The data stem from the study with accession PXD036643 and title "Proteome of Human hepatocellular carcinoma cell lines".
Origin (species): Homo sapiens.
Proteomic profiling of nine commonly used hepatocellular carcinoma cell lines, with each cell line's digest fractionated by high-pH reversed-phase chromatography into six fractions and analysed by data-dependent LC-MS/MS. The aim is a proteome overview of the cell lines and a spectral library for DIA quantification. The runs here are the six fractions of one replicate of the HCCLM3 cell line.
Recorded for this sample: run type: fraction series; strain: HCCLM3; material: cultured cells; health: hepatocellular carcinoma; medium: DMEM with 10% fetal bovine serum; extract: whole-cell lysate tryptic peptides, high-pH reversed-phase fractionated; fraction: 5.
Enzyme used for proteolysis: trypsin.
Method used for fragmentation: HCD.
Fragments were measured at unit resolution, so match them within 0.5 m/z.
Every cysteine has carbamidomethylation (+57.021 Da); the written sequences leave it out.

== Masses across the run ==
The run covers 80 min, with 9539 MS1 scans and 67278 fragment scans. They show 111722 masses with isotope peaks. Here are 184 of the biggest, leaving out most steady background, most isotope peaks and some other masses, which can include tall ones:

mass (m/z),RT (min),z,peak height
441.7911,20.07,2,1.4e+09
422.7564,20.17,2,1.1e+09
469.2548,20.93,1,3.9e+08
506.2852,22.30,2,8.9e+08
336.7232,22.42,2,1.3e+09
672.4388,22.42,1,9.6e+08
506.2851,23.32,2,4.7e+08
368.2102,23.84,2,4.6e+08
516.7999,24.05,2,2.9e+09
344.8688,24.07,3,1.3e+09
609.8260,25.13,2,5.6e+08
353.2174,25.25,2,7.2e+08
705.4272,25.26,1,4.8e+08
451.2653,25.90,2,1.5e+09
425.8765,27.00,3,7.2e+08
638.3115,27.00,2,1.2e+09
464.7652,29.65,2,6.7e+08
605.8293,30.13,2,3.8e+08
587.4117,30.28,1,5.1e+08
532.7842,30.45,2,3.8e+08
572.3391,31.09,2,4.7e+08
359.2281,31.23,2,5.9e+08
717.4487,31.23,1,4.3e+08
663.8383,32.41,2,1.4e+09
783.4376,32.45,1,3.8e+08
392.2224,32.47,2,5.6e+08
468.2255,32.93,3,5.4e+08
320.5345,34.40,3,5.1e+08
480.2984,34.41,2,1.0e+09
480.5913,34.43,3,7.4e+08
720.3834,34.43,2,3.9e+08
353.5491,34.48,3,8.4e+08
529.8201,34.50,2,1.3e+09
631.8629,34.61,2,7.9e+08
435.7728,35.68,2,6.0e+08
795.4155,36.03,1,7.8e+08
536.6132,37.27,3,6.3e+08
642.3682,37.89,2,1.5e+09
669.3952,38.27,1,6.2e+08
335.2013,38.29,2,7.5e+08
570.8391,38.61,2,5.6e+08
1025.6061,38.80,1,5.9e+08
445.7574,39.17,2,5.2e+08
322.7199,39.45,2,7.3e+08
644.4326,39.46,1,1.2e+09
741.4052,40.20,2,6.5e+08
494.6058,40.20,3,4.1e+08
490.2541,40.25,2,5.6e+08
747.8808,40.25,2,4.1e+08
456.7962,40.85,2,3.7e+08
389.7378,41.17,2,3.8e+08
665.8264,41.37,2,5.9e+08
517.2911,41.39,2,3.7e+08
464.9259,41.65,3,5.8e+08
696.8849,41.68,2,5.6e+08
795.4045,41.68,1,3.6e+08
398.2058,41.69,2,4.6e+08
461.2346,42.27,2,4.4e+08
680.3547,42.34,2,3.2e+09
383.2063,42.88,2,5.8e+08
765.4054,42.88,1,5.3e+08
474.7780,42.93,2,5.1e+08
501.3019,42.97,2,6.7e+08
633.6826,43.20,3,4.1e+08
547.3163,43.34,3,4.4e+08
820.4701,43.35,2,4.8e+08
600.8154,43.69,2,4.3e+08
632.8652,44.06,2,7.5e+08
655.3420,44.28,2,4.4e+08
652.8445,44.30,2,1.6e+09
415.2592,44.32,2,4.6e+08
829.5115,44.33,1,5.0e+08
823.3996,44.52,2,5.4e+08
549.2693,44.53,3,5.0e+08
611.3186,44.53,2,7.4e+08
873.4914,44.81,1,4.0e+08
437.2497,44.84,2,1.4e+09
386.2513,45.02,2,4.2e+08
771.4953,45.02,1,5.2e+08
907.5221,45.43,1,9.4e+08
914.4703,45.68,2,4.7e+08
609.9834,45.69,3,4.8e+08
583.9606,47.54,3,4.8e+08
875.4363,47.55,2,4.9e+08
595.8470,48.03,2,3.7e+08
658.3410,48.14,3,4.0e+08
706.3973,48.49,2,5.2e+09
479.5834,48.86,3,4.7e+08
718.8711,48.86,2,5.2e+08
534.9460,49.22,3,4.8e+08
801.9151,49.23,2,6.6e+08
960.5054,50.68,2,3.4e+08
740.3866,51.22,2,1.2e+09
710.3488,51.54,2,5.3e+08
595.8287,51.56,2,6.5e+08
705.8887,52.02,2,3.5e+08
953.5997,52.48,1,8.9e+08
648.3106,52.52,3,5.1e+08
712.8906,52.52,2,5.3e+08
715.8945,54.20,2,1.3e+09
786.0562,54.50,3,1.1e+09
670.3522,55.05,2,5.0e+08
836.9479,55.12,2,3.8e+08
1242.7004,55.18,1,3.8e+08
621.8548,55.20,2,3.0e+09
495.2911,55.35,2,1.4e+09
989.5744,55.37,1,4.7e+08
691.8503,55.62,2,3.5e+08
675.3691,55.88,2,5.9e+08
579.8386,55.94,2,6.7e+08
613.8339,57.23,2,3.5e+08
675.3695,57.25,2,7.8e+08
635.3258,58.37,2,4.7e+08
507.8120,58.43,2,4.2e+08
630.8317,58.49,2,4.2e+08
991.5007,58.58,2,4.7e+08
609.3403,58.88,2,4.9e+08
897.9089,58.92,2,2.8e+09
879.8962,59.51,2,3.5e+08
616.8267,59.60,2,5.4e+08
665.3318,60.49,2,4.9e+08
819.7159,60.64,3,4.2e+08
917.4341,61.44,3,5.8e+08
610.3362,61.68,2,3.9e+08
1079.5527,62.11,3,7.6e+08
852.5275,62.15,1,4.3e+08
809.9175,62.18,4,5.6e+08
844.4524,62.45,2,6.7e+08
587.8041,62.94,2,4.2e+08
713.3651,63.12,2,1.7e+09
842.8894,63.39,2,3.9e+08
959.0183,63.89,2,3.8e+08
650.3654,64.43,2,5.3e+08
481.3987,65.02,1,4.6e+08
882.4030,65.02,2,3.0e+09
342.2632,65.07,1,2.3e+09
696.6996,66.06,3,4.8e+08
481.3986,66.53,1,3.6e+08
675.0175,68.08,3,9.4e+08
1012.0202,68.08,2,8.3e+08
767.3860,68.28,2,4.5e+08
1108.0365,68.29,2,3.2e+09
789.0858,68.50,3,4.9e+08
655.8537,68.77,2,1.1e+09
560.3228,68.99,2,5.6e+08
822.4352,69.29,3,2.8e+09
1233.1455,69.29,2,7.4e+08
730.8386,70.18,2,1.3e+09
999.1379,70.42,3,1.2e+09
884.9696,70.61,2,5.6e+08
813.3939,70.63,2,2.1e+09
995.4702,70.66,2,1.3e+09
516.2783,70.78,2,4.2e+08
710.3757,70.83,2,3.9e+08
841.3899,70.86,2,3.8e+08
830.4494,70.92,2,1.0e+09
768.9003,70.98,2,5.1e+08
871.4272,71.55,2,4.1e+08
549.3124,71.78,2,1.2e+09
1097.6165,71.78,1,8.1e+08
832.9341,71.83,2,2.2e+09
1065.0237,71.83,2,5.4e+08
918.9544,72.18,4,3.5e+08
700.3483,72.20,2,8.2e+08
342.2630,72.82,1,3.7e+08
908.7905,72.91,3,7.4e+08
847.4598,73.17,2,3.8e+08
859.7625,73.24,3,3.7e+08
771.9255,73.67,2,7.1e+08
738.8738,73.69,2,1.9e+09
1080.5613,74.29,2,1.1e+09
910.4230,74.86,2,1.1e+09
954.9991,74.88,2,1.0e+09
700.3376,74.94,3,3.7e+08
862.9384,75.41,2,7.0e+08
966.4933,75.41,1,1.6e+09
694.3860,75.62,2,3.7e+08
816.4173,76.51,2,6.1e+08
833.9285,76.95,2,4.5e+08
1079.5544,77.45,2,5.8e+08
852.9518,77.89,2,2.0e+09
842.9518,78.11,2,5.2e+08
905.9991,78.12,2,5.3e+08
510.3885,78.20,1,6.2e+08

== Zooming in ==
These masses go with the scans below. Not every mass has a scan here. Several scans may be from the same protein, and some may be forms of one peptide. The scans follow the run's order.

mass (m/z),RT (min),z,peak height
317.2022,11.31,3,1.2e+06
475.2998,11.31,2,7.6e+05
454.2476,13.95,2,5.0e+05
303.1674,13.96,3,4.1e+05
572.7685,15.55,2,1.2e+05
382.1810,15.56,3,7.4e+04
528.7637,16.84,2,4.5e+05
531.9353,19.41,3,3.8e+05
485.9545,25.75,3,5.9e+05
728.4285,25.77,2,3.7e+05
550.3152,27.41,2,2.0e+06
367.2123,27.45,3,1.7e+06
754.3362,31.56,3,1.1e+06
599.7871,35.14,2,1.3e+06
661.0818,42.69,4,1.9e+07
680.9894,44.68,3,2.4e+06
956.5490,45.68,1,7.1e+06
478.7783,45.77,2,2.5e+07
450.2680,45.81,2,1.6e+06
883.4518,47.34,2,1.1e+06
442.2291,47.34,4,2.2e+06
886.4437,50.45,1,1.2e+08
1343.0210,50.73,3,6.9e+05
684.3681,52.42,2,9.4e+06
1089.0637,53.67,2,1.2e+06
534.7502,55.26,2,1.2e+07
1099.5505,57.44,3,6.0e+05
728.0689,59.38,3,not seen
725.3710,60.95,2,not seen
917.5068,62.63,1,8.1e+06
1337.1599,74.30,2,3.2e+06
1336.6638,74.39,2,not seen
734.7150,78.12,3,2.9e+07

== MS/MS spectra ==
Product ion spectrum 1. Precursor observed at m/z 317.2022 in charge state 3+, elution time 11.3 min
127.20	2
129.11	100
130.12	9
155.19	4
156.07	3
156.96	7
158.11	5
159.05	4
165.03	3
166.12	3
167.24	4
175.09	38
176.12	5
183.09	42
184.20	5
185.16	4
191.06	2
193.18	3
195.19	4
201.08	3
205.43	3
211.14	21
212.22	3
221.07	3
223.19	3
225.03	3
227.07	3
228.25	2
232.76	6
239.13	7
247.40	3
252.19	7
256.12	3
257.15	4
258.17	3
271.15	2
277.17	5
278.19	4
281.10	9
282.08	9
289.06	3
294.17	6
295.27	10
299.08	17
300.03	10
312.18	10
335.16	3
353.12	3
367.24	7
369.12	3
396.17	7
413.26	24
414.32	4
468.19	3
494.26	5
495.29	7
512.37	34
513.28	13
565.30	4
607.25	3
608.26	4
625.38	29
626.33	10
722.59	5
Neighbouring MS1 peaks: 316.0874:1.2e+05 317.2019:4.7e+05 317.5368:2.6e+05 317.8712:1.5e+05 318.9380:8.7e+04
Putative IDs:
  KVPPQKPR, probability 0.50
From: Neuronal tyrosine-phosphorylated phosphoinositide-3-kinase adapter 1 (NYAP1, Q6ZVC0), if the peptide is right
Explained peaks:
- y1, 175.09
- y5, 625.38
- b2-NH3, 211.14
- y5 iso1, 626.33

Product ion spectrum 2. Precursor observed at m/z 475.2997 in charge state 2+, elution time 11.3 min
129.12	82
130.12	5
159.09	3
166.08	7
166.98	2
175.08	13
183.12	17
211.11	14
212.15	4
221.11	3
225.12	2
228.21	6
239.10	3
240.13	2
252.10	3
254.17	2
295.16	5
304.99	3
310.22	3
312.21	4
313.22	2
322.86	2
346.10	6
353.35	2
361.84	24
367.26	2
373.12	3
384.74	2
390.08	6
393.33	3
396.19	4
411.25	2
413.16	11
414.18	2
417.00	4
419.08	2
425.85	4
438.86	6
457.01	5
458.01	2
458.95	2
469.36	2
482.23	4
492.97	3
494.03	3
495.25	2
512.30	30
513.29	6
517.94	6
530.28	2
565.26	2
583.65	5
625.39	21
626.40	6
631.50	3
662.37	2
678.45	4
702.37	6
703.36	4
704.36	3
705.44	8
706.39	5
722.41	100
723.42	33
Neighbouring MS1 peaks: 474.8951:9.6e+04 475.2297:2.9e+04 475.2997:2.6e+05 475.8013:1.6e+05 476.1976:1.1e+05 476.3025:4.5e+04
Putative IDs:
  KVPPQKPR, probability 0.99
From: Neuronal tyrosine-phosphorylated phosphoinositide-3-kinase adapter 1 (NYAP1, Q6ZVC0)
Explained peaks:
- y6, 722.41
- y6 iso1, 723.42
- y6++, 361.84
- y5, 625.39
- b2-NH3, 211.11
- y1, 175.08
- y6-NH3, 705.44
- b2, 228.21
- y5 iso1, 626.40
- b6, 678.45
- y2-H2O, 254.17

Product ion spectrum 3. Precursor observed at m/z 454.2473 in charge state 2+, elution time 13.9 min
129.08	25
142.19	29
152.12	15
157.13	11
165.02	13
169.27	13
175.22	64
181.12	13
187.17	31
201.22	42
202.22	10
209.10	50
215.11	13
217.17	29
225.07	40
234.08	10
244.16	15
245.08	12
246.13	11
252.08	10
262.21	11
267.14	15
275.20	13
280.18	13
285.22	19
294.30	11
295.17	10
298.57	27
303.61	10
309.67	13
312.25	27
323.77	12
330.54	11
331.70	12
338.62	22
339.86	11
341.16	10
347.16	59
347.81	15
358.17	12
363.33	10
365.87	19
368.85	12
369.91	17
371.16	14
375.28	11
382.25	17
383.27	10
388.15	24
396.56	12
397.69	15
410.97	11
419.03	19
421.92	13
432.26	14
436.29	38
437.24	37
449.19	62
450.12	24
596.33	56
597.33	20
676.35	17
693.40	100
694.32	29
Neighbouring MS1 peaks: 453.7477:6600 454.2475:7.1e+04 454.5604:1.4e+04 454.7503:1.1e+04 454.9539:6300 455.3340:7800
Putative IDs:
  LTPFHHR, probability 0.99
From: Mediator of RNA polymerase II transcription subunit 13 (MED13, Q9UHV7)
Explained peaks:
- y5, 693.40
- y1, 175.22
- y3, 449.19
- y5++, 347.16
- y4, 596.33
- a2, 187.17
- y5 iso1, 694.32
- y2 or b3, 312.25
- y3 iso1, 450.12
- y4 iso1, 597.33
- y5-NH3, 676.35
- y3-NH3, 432.26
- b2, 215.11
- y1-H2O, 157.13
- b3-H2O or y2-H2O, 294.30

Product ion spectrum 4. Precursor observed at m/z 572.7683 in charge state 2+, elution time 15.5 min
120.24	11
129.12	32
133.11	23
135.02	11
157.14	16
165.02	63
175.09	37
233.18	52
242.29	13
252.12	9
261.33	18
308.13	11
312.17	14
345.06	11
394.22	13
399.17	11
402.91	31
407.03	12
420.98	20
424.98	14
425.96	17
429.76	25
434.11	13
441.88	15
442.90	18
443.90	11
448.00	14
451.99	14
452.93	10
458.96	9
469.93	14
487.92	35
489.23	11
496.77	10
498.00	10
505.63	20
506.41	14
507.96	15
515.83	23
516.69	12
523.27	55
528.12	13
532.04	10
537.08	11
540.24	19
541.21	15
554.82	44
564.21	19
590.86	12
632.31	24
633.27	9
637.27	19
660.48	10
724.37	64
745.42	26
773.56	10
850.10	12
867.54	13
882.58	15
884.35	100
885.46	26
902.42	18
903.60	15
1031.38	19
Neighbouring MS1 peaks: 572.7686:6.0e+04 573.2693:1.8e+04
Putative IDs:
  IFCSNPNHR, probability 0.99
From: Protein PML (PML, P29590)
Explained peaks:
- y7, 884.35
- y6, 724.37
- y4, 523.27
- a2, 233.18
- y1, 175.09
- y7 iso1, 885.46
- y8, 1031.38
- y5, 637.27
- y7++, 442.90
- y1-H2O, 157.14
- y2, 312.17

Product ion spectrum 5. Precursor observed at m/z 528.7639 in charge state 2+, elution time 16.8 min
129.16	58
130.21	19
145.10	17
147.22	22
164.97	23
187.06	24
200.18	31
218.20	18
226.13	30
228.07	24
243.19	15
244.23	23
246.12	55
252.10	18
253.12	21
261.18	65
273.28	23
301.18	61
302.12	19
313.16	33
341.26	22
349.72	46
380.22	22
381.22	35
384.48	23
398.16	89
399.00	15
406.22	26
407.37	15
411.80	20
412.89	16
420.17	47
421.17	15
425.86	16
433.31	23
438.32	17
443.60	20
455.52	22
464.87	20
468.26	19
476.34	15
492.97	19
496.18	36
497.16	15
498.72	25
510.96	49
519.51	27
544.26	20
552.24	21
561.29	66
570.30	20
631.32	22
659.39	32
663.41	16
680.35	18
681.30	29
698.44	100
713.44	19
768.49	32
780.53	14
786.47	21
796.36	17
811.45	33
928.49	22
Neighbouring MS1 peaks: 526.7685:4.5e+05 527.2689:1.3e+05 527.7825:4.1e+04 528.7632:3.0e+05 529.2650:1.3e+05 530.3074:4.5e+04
Putative IDs:
  SGTIHYHNK, probability 0.99
From: Glycerol-3-phosphate acyltransferase 3 (GPAT3, Q53EU6)
Explained peaks:
- y5, 698.44
- y3, 398.16
- y4, 561.29
- y2, 261.18
- y1-H2O, 129.16
- b3, 246.12
- y5++, 349.72
- b5, 496.18
- y3-NH3, 381.22
- y6, 811.45
- b6, 659.39
- y5-NH3, 681.30
- y6++, 406.22
- b3-H2O, 228.07
- y1, 147.22
- y3-H2O, 380.22
- a6, 631.32
- y4-NH3, 544.26
- a5, 468.26
- a3, 218.20
- b7, 796.36
- b2, 145.10
- y3 iso1, 399.00
- y2-H2O, 243.19
- b5 iso1, 497.16

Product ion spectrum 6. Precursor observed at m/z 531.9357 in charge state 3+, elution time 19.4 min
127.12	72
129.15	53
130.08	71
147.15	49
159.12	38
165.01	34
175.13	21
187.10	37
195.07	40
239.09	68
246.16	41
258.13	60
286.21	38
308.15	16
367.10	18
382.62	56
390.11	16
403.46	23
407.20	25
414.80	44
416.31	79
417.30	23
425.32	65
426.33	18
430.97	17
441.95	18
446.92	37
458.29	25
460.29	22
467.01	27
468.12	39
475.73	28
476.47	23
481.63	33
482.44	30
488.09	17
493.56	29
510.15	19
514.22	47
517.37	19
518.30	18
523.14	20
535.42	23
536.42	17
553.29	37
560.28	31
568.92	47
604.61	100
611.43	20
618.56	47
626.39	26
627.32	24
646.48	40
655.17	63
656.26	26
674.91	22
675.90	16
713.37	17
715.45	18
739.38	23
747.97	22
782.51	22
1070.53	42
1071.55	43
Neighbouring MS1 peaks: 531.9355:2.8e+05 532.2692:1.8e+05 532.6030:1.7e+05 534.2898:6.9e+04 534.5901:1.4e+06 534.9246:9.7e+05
Putative IDs:
  VWTHCQTQHGIVK, probability 0.99
From: Zinc finger and BTB domain-containing protein 21 (ZBTB21, Q9ULJ3)
Explained peaks:
- y10++, 604.61
- y4, 416.31
- y11++, 655.17
- a2, 258.13
- y1-H2O, 129.15
- y1, 147.15
- b10++, 618.56
- y9, 1070.53
- y2, 246.16
- imm W, 159.12
- b2, 286.21
- y5, 553.29
- y4 iso1, 417.30
- y10+++, 403.46
- y7, 782.51
- y12++, 747.97
- b11++, 674.91
- b12-H2O++, 715.45

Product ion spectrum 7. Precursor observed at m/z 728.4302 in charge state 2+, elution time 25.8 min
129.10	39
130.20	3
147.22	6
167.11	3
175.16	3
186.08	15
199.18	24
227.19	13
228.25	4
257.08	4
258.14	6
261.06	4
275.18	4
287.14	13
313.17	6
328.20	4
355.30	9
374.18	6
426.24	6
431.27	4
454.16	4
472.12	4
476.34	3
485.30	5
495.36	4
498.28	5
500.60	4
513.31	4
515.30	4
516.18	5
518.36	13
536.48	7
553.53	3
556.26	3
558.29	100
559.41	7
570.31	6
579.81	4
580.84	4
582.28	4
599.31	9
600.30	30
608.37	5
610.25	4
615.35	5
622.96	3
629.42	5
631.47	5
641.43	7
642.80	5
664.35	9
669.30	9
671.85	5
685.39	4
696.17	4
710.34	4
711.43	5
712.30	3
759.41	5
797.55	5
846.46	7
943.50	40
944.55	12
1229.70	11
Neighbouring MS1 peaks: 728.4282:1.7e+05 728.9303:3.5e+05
Putative IDs:
  IITGKPSGAISGVQK, probability 0.99
From: Serine/threonine-protein kinase TBK1 (TBK1, Q9UHD2)
Explained peaks:
- y10, 943.50
- y1-H2O, 129.10
- a2, 199.18
- b2, 227.19
- y5, 518.36
- y10 iso1, 944.55
- y13, 1229.70
- y11++, 536.48
- y9, 846.46
- y1, 147.22
- y2-NH3, 258.14
- y3, 374.18
- a5, 485.30
- y8, 759.41
- y14++, 671.85
- y6, 631.47
- y13++, 615.35
- y4, 431.27
- b3, 328.20
- b5-H2O, 495.36
- y2, 275.18
- y7-NH3, 685.39
- y2-H2O, 257.08
- b5, 513.31

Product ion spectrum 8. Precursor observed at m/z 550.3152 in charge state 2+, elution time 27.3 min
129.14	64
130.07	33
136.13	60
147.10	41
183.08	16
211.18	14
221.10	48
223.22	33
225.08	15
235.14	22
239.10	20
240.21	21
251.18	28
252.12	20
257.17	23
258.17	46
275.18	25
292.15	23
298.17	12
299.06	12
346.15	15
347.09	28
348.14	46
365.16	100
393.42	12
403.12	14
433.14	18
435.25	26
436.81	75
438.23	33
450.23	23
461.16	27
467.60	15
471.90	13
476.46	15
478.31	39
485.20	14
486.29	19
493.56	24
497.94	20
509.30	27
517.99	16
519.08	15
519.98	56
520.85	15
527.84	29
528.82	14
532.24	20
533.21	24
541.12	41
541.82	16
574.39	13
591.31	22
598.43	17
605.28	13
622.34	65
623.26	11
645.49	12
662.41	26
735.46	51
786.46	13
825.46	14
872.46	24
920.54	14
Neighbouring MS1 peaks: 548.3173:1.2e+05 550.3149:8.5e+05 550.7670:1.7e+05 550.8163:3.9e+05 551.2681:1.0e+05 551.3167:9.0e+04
Putative IDs:
  LNHILAYQK, probability 0.99
From: Metaxin-2 (MTX2, O75431)
Explained peaks:
- b3, 365.16
- y7++, 436.81
- y5, 622.34
- y1-H2O, 129.14
- imm Y, 136.13
- y6, 735.46
- y2-NH3, 258.17
- b3-NH3, 348.14
- y1, 147.10
- p-H2O++, 541.12
- b4, 478.31
- y3, 438.23
- b3-H2O, 347.09
- y4, 509.30
- b6, 662.41
- y2, 275.18
- y7, 872.46
- y2-H2O, 257.17
- b5, 591.31
- b7, 825.46
- b2-NH3, 211.18
- b5-NH3, 574.39
- y5 iso1, 623.26

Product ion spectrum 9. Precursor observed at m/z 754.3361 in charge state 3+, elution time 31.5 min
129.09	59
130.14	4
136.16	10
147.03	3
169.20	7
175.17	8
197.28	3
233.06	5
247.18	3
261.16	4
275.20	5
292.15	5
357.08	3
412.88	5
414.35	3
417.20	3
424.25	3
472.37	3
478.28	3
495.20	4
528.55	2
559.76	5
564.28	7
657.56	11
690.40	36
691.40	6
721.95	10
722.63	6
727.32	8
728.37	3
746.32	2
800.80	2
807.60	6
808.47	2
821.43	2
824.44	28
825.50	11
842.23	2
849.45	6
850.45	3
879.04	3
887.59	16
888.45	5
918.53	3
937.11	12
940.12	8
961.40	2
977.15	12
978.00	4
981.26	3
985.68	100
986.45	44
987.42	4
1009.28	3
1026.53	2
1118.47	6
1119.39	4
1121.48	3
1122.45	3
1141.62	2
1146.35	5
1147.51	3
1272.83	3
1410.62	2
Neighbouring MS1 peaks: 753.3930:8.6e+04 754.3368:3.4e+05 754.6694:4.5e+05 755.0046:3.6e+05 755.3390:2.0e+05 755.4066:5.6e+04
Putative IDs:
  YKPVCNQVECHPYFNQR + a sodium ion in place of a proton (+21.982 Da) (site open), probability 0.90
From: Aldo-keto reductase family 1 member C1 (AKR1C1, Q04828) (or a close relative)
Explained peaks:
- y15++, 985.68
- b16-H2O+++, 690.40
- y6, 824.44
- y13++, 887.59
- y14++, 937.11
- y6 iso1, 825.50
- y15+++, 657.56
- imm Y, 136.16
- y5, 727.32
- y1, 175.17
- y4, 564.28
- b13++, 849.45
- y6++, 412.88
- b2-NH3, 275.20
- b2, 292.15
- y5 iso1, 728.37
- y8, 1121.48
- y3, 417.20
- y7, 961.40

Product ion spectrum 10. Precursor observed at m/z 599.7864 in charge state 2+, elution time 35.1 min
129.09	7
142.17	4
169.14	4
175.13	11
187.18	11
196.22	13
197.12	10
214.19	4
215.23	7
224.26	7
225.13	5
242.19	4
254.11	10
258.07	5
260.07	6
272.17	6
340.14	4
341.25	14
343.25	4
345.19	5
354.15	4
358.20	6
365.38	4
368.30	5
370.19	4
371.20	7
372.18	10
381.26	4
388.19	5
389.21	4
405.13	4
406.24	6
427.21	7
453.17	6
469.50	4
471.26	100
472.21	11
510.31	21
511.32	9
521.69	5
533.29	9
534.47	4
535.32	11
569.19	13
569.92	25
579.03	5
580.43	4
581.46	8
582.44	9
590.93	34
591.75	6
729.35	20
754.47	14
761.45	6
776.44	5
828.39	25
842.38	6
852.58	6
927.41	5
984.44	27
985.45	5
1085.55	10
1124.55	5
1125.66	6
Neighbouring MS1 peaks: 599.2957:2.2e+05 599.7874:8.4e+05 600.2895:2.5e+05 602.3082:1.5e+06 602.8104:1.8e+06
Putative IDs:
  ITGVVCYACR, probability 0.99
From: Serine/threonine-protein kinase TBK1 (TBK1, Q9UHD2)
Explained peaks:
- p-H2O++, 590.93
- y8, 984.44
- y6, 828.39
- y5, 729.35
- y4, 569.19
- y1, 175.13
- a2, 187.18
- y9, 1085.55
- b3-H2O, 254.11
- b2, 215.23
- b4, 371.20
- y3, 406.24
- b3, 272.17
- y7, 927.41
- y8 iso1, 985.45
- y3-H2O, 388.19
- a4, 343.25

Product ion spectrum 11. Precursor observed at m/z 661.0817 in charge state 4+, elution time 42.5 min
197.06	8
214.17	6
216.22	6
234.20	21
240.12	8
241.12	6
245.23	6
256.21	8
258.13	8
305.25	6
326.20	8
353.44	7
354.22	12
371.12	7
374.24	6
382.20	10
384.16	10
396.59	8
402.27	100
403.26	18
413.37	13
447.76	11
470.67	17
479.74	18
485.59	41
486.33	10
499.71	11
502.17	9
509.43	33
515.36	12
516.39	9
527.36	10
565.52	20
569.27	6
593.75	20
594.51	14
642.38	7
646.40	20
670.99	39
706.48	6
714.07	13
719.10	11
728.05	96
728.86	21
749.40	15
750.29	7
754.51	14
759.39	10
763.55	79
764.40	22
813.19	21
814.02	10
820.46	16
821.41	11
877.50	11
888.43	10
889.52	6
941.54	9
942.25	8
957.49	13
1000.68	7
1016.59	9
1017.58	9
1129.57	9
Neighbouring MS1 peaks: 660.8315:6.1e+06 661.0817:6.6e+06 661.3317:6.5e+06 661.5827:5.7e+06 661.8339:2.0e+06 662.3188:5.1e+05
Putative IDs:
  GRPAPGFHHGDGPGNAVQEIMIPASK with an M+1 precursor, probability 0.90
From: Far upstream element-binding protein 1 (FUBP1, Q96AE4)
Explained peaks:
- y4, 402.27
- y14++ or b15++, 728.05
- b16++, 763.55
- b15+++, 485.59
- b14++, 670.99
- b16+++, 509.43
- y2, 234.20
- b17++, 813.19
- b12++ or y11++, 593.75
- b11++, 565.52
- y6, 646.40
- y4 iso1, 403.26
- b8, 820.46
- b16-H2O++, 754.51
- b9, 957.49
- y5, 515.36
- a4, 354.22
- b8 iso1, 821.41
- b15-H2O++ or y14-H2O++, 719.10
- y7, 759.39
- y8, 888.43
- b4, 382.20
- y9, 1016.59
- b11, 1129.57
- b19++, 941.54
- y5++, 258.13
- b2-NH3, 197.06
- b5++, 240.12
- b13++, 642.38
- y2-H2O, 216.22
- b2, 214.17
- y3, 305.25
- y8 iso1, 889.52

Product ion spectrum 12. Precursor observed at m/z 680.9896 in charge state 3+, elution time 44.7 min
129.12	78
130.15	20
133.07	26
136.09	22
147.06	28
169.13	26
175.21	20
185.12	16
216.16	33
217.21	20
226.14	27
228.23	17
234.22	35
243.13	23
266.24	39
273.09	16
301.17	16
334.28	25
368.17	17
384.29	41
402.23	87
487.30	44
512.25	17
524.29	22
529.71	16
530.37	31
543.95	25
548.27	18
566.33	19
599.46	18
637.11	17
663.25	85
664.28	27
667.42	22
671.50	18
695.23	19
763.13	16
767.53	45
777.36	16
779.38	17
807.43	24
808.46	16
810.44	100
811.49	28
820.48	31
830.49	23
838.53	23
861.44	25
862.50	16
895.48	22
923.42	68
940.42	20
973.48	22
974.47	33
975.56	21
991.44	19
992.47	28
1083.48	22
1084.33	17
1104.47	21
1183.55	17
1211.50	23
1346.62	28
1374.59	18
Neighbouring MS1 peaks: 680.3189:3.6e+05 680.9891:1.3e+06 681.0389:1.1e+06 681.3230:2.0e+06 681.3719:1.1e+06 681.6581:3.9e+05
Putative IDs:
  DERFDFLCQYHKPASK, probability 0.99
From: Obg-like ATPase 1 (OLA1, Q9NTK5)
Explained peaks:
- b6, 810.44
- y4, 402.23
- b5, 663.25
- y1-H2O, 129.12
- b7, 923.42
- y2, 234.22
- y2-H2O, 216.16
- y5, 530.37
- b12++, 820.48
- y1, 147.06
- b6 iso1, 811.49
- b5 iso1, 664.28
- y6++, 334.28
- y7, 830.49
- b9, 1211.50
- imm Y, 136.09
- b8, 1083.48
- b14-H2O++ or a7, 895.48
- y6, 667.42
- b10, 1374.59
- b4, 548.27
- b8 iso1, 1084.33

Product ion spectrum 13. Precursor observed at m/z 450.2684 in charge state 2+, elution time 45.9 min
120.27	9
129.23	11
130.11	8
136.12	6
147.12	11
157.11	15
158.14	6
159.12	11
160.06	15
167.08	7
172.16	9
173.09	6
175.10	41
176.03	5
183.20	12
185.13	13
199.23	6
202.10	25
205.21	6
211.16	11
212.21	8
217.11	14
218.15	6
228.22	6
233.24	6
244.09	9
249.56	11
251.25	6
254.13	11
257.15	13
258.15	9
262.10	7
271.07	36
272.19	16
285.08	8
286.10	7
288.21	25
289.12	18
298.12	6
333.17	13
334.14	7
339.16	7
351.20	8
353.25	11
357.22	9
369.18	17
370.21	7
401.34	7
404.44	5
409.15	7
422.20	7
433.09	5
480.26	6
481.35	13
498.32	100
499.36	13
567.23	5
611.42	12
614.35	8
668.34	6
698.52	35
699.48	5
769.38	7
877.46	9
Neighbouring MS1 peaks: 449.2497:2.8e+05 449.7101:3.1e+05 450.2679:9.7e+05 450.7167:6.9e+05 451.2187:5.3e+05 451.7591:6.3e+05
Putative IDs:
  SNSLPLLR, probability 0.99
From: Transmembrane protein 33 (TMEM33, P57088)
Explained peaks:
- y4, 498.32
- y1, 175.10
- b3-H2O, 271.07
- y6, 698.52
- b2, 202.10
- y2, 288.21
- b3, 289.12
- y1-H2O, 157.11
- y4 iso1, 499.36
- b2-NH3, 185.13
- y5, 611.42
- y3, 401.34
- y6 iso1, 699.48

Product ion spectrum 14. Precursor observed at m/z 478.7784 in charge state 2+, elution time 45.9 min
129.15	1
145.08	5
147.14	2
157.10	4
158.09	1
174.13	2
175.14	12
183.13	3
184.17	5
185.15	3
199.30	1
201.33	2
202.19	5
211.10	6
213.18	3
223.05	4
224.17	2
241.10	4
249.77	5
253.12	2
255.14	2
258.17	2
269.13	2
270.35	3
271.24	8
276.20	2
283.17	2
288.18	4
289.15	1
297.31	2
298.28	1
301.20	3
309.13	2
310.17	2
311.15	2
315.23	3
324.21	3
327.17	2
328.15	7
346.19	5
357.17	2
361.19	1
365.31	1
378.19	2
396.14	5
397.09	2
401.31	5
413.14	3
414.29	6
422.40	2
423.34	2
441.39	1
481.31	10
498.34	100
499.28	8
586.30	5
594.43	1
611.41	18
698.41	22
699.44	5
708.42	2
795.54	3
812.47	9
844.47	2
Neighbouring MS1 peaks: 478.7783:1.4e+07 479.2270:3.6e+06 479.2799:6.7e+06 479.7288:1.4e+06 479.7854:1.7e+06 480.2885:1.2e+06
Relative to scan 13, this peptide measures about 57.02 Da heavier. The peaks in common include scan 13's y1, y2, y3, y4, y5 and y6. Moved by the same mass: that scan's b3 to 346.19 (b4 here).
Putative IDs:
  GSNSLPLLR, probability 0.99
From: Transmembrane protein 33 (TMEM33, P57088)
Explained peaks:
- y4, 498.34
- y6, 698.41
- y5, 611.41
- y1, 175.14
- y4-NH3, 481.31
- y7, 812.47
- y4 iso1, 499.28
- y2-NH3, 271.24
- b4-H2O, 328.15
- y4++, 249.77
- b4, 346.19
- y3, 401.31
- y6 iso1, 699.44
- b2, 145.08
- y1-H2O, 157.10
- y2, 288.18
- b3-H2O, 241.10
- y7-NH3, 795.54

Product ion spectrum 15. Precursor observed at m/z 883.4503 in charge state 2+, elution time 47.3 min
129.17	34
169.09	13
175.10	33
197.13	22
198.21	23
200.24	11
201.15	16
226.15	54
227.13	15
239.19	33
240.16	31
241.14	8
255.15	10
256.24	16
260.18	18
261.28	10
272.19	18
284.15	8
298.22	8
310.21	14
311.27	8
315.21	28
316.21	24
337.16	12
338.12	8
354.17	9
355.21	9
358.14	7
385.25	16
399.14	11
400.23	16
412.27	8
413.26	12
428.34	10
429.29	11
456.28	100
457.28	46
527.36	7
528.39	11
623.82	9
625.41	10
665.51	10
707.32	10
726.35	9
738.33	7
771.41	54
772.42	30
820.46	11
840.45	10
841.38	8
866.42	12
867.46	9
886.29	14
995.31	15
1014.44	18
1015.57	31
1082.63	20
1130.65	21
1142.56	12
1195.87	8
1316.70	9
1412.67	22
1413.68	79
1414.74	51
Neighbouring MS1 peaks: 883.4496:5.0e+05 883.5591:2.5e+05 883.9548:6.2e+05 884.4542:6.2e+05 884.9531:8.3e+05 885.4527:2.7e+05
Putative IDs:
  PQKPWDKDAWEIPR, probability 0.99
From: Tyrosine-protein kinase Lyn (LYN, P07948)
Explained peaks:
- y6, 771.41
- b2, 226.15
- y1, 175.10
- y6 iso1, 772.42
- a2, 198.21
- y11, 1412.67
- y2, 272.19
- y8, 1014.44
- y3, 385.25
- y7, 886.29
- b3-NH3, 337.16
- y11++, 707.32
- y2-NH3, 255.15
- b3, 354.17

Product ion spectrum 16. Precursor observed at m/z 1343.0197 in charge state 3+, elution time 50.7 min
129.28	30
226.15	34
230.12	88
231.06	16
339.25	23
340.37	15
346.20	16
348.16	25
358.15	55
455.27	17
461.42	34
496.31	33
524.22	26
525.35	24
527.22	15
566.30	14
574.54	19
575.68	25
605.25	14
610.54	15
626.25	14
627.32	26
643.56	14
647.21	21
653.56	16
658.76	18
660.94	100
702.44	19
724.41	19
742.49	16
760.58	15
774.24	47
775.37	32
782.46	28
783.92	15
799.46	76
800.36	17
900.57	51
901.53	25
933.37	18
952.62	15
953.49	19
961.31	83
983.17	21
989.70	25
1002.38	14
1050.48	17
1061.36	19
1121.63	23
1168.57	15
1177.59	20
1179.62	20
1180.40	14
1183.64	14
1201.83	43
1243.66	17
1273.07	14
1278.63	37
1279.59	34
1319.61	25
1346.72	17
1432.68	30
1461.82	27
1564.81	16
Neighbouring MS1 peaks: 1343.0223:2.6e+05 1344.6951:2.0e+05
Putative IDs: unidentified

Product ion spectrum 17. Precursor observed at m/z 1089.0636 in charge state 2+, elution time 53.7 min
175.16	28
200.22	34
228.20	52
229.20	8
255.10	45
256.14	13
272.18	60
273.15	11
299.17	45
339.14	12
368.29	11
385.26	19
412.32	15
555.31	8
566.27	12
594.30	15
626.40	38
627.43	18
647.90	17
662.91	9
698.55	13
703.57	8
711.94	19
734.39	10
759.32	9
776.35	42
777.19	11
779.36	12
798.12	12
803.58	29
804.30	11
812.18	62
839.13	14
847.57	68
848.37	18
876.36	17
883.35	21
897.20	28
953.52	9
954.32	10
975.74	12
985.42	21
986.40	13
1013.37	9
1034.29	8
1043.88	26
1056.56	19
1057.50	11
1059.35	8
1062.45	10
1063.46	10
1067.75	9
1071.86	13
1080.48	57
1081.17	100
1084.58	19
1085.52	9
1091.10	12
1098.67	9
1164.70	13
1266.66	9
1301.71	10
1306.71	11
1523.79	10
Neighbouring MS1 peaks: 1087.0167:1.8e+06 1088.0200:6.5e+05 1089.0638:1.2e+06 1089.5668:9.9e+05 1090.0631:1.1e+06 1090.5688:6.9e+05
Putative IDs: no peptide assigned

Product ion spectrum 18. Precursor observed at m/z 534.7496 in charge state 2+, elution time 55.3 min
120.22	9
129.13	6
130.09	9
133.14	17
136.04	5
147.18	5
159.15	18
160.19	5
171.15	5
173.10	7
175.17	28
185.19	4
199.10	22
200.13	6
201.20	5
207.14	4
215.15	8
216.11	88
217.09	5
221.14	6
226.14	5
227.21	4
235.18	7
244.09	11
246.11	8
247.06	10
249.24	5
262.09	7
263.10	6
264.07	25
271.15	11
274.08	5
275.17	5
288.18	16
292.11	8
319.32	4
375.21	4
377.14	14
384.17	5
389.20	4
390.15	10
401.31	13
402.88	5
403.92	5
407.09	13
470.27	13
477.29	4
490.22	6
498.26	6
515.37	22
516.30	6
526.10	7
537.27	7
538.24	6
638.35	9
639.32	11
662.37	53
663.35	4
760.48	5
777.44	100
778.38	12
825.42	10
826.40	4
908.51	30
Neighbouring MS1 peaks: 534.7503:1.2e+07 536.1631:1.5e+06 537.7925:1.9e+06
Putative IDs:
  CMDFNIIR, probability 0.99
From: Isoleucine--tRNA ligase, cytoplasmic (IARS1, P41252)
Explained peaks:
- y6, 777.44
- y5, 662.37
- y7, 908.51
- y1, 175.17
- a2, 264.07
- y4, 515.37
- a1, 133.14
- y2, 288.18
- b3, 407.09
- y3, 401.31
- y6 iso1, 778.38
- y2-NH3, 271.15
- imm F, 120.22
- b2, 292.11
- y4-NH3, 498.26
- y4 iso1, 516.30
- y6-NH3, 760.48
- b2-H2O, 274.08
- y5 iso1, 663.35

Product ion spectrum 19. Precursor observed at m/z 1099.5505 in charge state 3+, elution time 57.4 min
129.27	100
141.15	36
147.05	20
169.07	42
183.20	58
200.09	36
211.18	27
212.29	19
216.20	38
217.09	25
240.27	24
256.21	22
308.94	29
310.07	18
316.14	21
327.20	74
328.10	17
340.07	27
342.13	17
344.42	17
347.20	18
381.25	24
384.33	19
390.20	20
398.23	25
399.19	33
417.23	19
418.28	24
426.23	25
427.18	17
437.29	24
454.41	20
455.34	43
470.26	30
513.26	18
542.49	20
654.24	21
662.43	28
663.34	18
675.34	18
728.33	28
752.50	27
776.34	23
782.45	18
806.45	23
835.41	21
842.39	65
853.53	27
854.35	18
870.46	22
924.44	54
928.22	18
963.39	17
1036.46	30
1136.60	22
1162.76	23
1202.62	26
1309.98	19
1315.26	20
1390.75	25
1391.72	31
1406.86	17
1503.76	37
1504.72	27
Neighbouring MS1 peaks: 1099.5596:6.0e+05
Putative IDs:
  APASKPETAAPNDAN[Deamidated]GTAKPPFLSGENPFATVK, probability 0.55
  APASKPETAAPN[Deamidated]DANGTAKPPFLSGENPFATVK, probability 0.40
Too few site-determining ions to place the modification firmly.
From: BAR/IMD domain-containing adapter protein 2-like 1 (BAIAP2L1, Q9UHR4)
Explained peaks (first sequence):
- y1-H2O, 129.27
- b4, 327.20
- b10, 924.44
- b5, 455.34
- b2, 169.07
- y14, 1503.76
- a2, 141.15
- y6, 662.43
- y14++, 752.50
- b9, 853.53
- y14 iso1, 1504.72
- b3, 240.27
- b5-H2O, 437.29
- y4, 418.28
- y7, 776.34
- y11, 1162.76
- y1, 147.05
- b8, 782.45
- y3, 347.20
- b9 iso1, 854.35
- y13, 1406.86

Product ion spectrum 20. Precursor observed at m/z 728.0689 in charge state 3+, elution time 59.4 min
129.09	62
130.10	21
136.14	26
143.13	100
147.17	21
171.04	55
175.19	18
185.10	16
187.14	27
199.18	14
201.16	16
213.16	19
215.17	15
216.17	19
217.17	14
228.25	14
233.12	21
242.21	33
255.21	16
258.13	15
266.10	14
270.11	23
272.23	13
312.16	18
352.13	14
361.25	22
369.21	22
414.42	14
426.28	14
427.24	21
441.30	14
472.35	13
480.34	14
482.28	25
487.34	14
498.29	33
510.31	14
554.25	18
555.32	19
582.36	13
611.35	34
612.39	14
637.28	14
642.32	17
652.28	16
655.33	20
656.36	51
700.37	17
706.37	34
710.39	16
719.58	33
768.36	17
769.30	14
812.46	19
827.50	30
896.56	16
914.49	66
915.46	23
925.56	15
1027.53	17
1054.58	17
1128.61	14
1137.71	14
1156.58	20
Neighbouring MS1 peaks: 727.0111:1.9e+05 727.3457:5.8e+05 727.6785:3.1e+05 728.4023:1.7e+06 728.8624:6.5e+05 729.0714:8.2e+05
Putative IDs:
  AVESLKPSIETLSTDLHTIK, probability 0.99
From: Arf-GAP with SH3 domain, ANK repeat and PH domain-containing protein 2 (ASAP2, O43150)
Explained peaks:
- a2, 143.13
- y8, 914.49
- y1-H2O, 129.09
- b2, 171.04
- y5, 611.35
- y4, 498.29
- y2-H2O, 242.21
- y7, 827.50
- b5-H2O, 482.28
- y8 iso1, 915.46
- y3, 361.25
- b4-H2O, 369.21
- y1, 147.17
- b8, 812.46
- b10, 1054.58
- y9, 1027.53
- b9, 925.56
- y10, 1128.61
- y5 iso1, 612.39
- a3, 272.23

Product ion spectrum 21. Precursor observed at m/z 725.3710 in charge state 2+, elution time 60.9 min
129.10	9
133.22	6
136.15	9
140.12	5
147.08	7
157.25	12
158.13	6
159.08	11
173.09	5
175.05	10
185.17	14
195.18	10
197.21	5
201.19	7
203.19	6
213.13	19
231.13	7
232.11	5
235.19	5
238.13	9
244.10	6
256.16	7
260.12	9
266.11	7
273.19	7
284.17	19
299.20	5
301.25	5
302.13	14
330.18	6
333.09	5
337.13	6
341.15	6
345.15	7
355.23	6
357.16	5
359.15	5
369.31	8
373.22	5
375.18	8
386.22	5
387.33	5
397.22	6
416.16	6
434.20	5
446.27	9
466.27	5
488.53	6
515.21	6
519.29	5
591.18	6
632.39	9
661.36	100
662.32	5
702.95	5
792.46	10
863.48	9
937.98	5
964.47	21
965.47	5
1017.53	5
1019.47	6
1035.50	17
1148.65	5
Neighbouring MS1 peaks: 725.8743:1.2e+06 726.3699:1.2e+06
Putative IDs:
  ETALATACWSVLK, probability 0.99
From: Mitoguardin 2 (MIGA2, Q7L4E1)
Explained peaks:
- y8, 964.47
- b2-H2O, 213.13
- b3-H2O, 284.17
- y9, 1035.50
- b3, 302.13
- imm W, 159.08
- y6, 792.46
- y4, 446.27
- y2, 260.12
- y1-H2O, 129.10
- y7, 863.48
- y5, 632.39
- y1, 147.08
- b2, 231.13
- y3-H2O, 341.15
- b4-H2O, 397.22
- a2, 203.19
- y8 iso1, 965.47
- y9-H2O, 1017.53
- y3, 359.15
- y10, 1148.65

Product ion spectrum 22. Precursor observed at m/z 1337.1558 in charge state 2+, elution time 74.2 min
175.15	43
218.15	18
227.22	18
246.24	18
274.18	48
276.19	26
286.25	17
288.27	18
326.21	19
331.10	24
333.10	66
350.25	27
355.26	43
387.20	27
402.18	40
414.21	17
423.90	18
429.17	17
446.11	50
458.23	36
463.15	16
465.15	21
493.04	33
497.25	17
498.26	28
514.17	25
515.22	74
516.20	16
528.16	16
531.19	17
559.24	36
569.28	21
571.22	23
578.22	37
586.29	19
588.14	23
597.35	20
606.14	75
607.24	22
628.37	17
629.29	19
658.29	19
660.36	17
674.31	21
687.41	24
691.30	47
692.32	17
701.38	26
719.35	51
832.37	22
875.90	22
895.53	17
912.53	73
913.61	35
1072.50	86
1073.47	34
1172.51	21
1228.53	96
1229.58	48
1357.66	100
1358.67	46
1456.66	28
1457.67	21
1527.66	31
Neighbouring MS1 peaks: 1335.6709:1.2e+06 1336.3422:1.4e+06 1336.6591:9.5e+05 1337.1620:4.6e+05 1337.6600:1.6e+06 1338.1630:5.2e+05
Putative IDs:
  ICDGCIIVVDAVEGVCPQTQAVLR with an M+1 precursor, probability 0.85
From: Elongation factor-like GTPase 1 (EFL1, Q7Z2Z2)
Explained peaks:
- y12, 1357.66
- y11, 1228.53
- y9, 1072.50
- b5, 606.14
- y8, 912.53
- b6, 719.35
- b4, 446.11
- b2, 274.18
- y11 iso1, 1229.58
- y12 iso1, 1358.67
- y1, 175.15
- y4, 458.23
- y8 iso1, 913.61
- y9 iso1, 1073.47
- y14, 1527.66
- y13, 1456.66
- y3, 387.20
- y6, 687.41
- b5-H2O, 588.14
- b7, 832.37
- b5 iso1, 607.24
- y5-NH3, 569.28
- y13 iso1, 1457.67
- y5, 586.29
- y2, 288.27
- y8-NH3, 895.53

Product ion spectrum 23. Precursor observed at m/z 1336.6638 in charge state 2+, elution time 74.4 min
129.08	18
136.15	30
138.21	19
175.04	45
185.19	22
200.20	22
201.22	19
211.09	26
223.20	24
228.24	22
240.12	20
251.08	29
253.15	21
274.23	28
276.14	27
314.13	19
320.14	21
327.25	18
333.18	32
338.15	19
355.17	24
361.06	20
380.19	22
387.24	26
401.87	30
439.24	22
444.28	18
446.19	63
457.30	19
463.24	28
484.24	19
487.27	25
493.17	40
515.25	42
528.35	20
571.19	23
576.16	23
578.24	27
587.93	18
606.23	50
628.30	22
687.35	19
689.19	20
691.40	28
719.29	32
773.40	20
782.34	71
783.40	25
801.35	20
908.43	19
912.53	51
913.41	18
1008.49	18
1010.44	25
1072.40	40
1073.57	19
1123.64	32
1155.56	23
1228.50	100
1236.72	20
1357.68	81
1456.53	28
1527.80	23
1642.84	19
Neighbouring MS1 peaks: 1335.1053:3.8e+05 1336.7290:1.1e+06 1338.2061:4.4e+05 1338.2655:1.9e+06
Putative IDs:
  ICDGCIIVVDAVEGVCPQTQAVLR, probability 0.99
From: Elongation factor-like GTPase 1 (EFL1, Q7Z2Z2)
Explained peaks:
- y11, 1228.50
- y12, 1357.68
- b4, 446.19
- y8, 912.53
- b5, 606.23
- y1, 175.04
- y9, 1072.40
- b6, 719.29
- b2, 274.23
- a5, 578.24
- y3, 387.24
- y14, 1527.80
- a3, 361.06
- y6, 687.35
- y9 iso1, 1073.57
- y15, 1642.84

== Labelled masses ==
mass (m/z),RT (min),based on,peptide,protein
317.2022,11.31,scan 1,KVPPQKPR (uncertain),"NYAP1, if the peptide is right"
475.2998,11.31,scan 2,KVPPQKPR,NYAP1
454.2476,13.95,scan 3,LTPFHHR,MED13
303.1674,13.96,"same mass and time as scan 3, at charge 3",LTPFHHR,MED13
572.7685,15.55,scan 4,IFCSNPNHR,PML
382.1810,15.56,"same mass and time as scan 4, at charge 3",IFCSNPNHR,PML
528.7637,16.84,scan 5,SGTIHYHNK,GPAT3
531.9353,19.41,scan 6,VWTHCQTQHGIVK,ZBTB21
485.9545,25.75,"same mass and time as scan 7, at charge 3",IITGKPSGAISGVQK,TBK1
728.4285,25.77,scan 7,IITGKPSGAISGVQK,TBK1
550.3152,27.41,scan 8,LNHILAYQK,MTX2
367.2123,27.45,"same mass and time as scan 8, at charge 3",LNHILAYQK,MTX2
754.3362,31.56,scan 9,YKPVCNQVECHPYFNQR with a sodium ion in place of a proton (+21.982 Da) (unlocalised),AKR1C1 (or a close relative)
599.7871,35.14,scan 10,ITGVVCYACR,TBK1
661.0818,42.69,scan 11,GRPAPGFHHGDGPGNAVQEIMIPASK with an M+1 precursor,FUBP1
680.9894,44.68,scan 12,DERFDFLCQYHKPASK,OLA1
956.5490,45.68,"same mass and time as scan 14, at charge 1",GSNSLPLLR,TMEM33
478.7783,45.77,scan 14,GSNSLPLLR,TMEM33
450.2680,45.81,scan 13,SNSLPLLR,TMEM33
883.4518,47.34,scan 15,PQKPWDKDAWEIPR,LYN
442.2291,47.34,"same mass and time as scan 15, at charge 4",PQKPWDKDAWEIPR,LYN
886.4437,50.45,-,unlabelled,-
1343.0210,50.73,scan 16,unlabelled,-
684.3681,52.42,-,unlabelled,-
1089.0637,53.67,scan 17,unlabelled,-
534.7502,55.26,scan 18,CMDFNIIR,IARS1
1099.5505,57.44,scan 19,APASKPETAAPNDAN[Deamidated]GTAKPPFLSGENPFATVK (site uncertain),BAIAP2L1
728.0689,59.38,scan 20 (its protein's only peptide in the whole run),AVESLKPSIETLSTDLHTIK,ASAP2 (rests on one peptide)
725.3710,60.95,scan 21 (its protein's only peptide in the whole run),ETALATACWSVLK,MIGA2 (rests on one peptide)
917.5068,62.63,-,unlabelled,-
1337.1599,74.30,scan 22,ICDGCIIVVDAVEGVCPQTQAVLR with an M+1 precursor,EFL1
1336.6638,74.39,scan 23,ICDGCIIVVDAVEGVCPQTQAVLR,EFL1
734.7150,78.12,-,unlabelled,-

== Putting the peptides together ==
- Scans 7 and 10: 2 peptides of Serine/threonine-protein kinase TBK1 (TBK1, Q9UHD2). These scans cover residues 237-251 and 418-427 of its 729 residues.
- Scans 13 and 14: 2 peptides of Transmembrane protein 33 (TMEM33, P57088). These scans cover residues 135-143 of its 247 residues.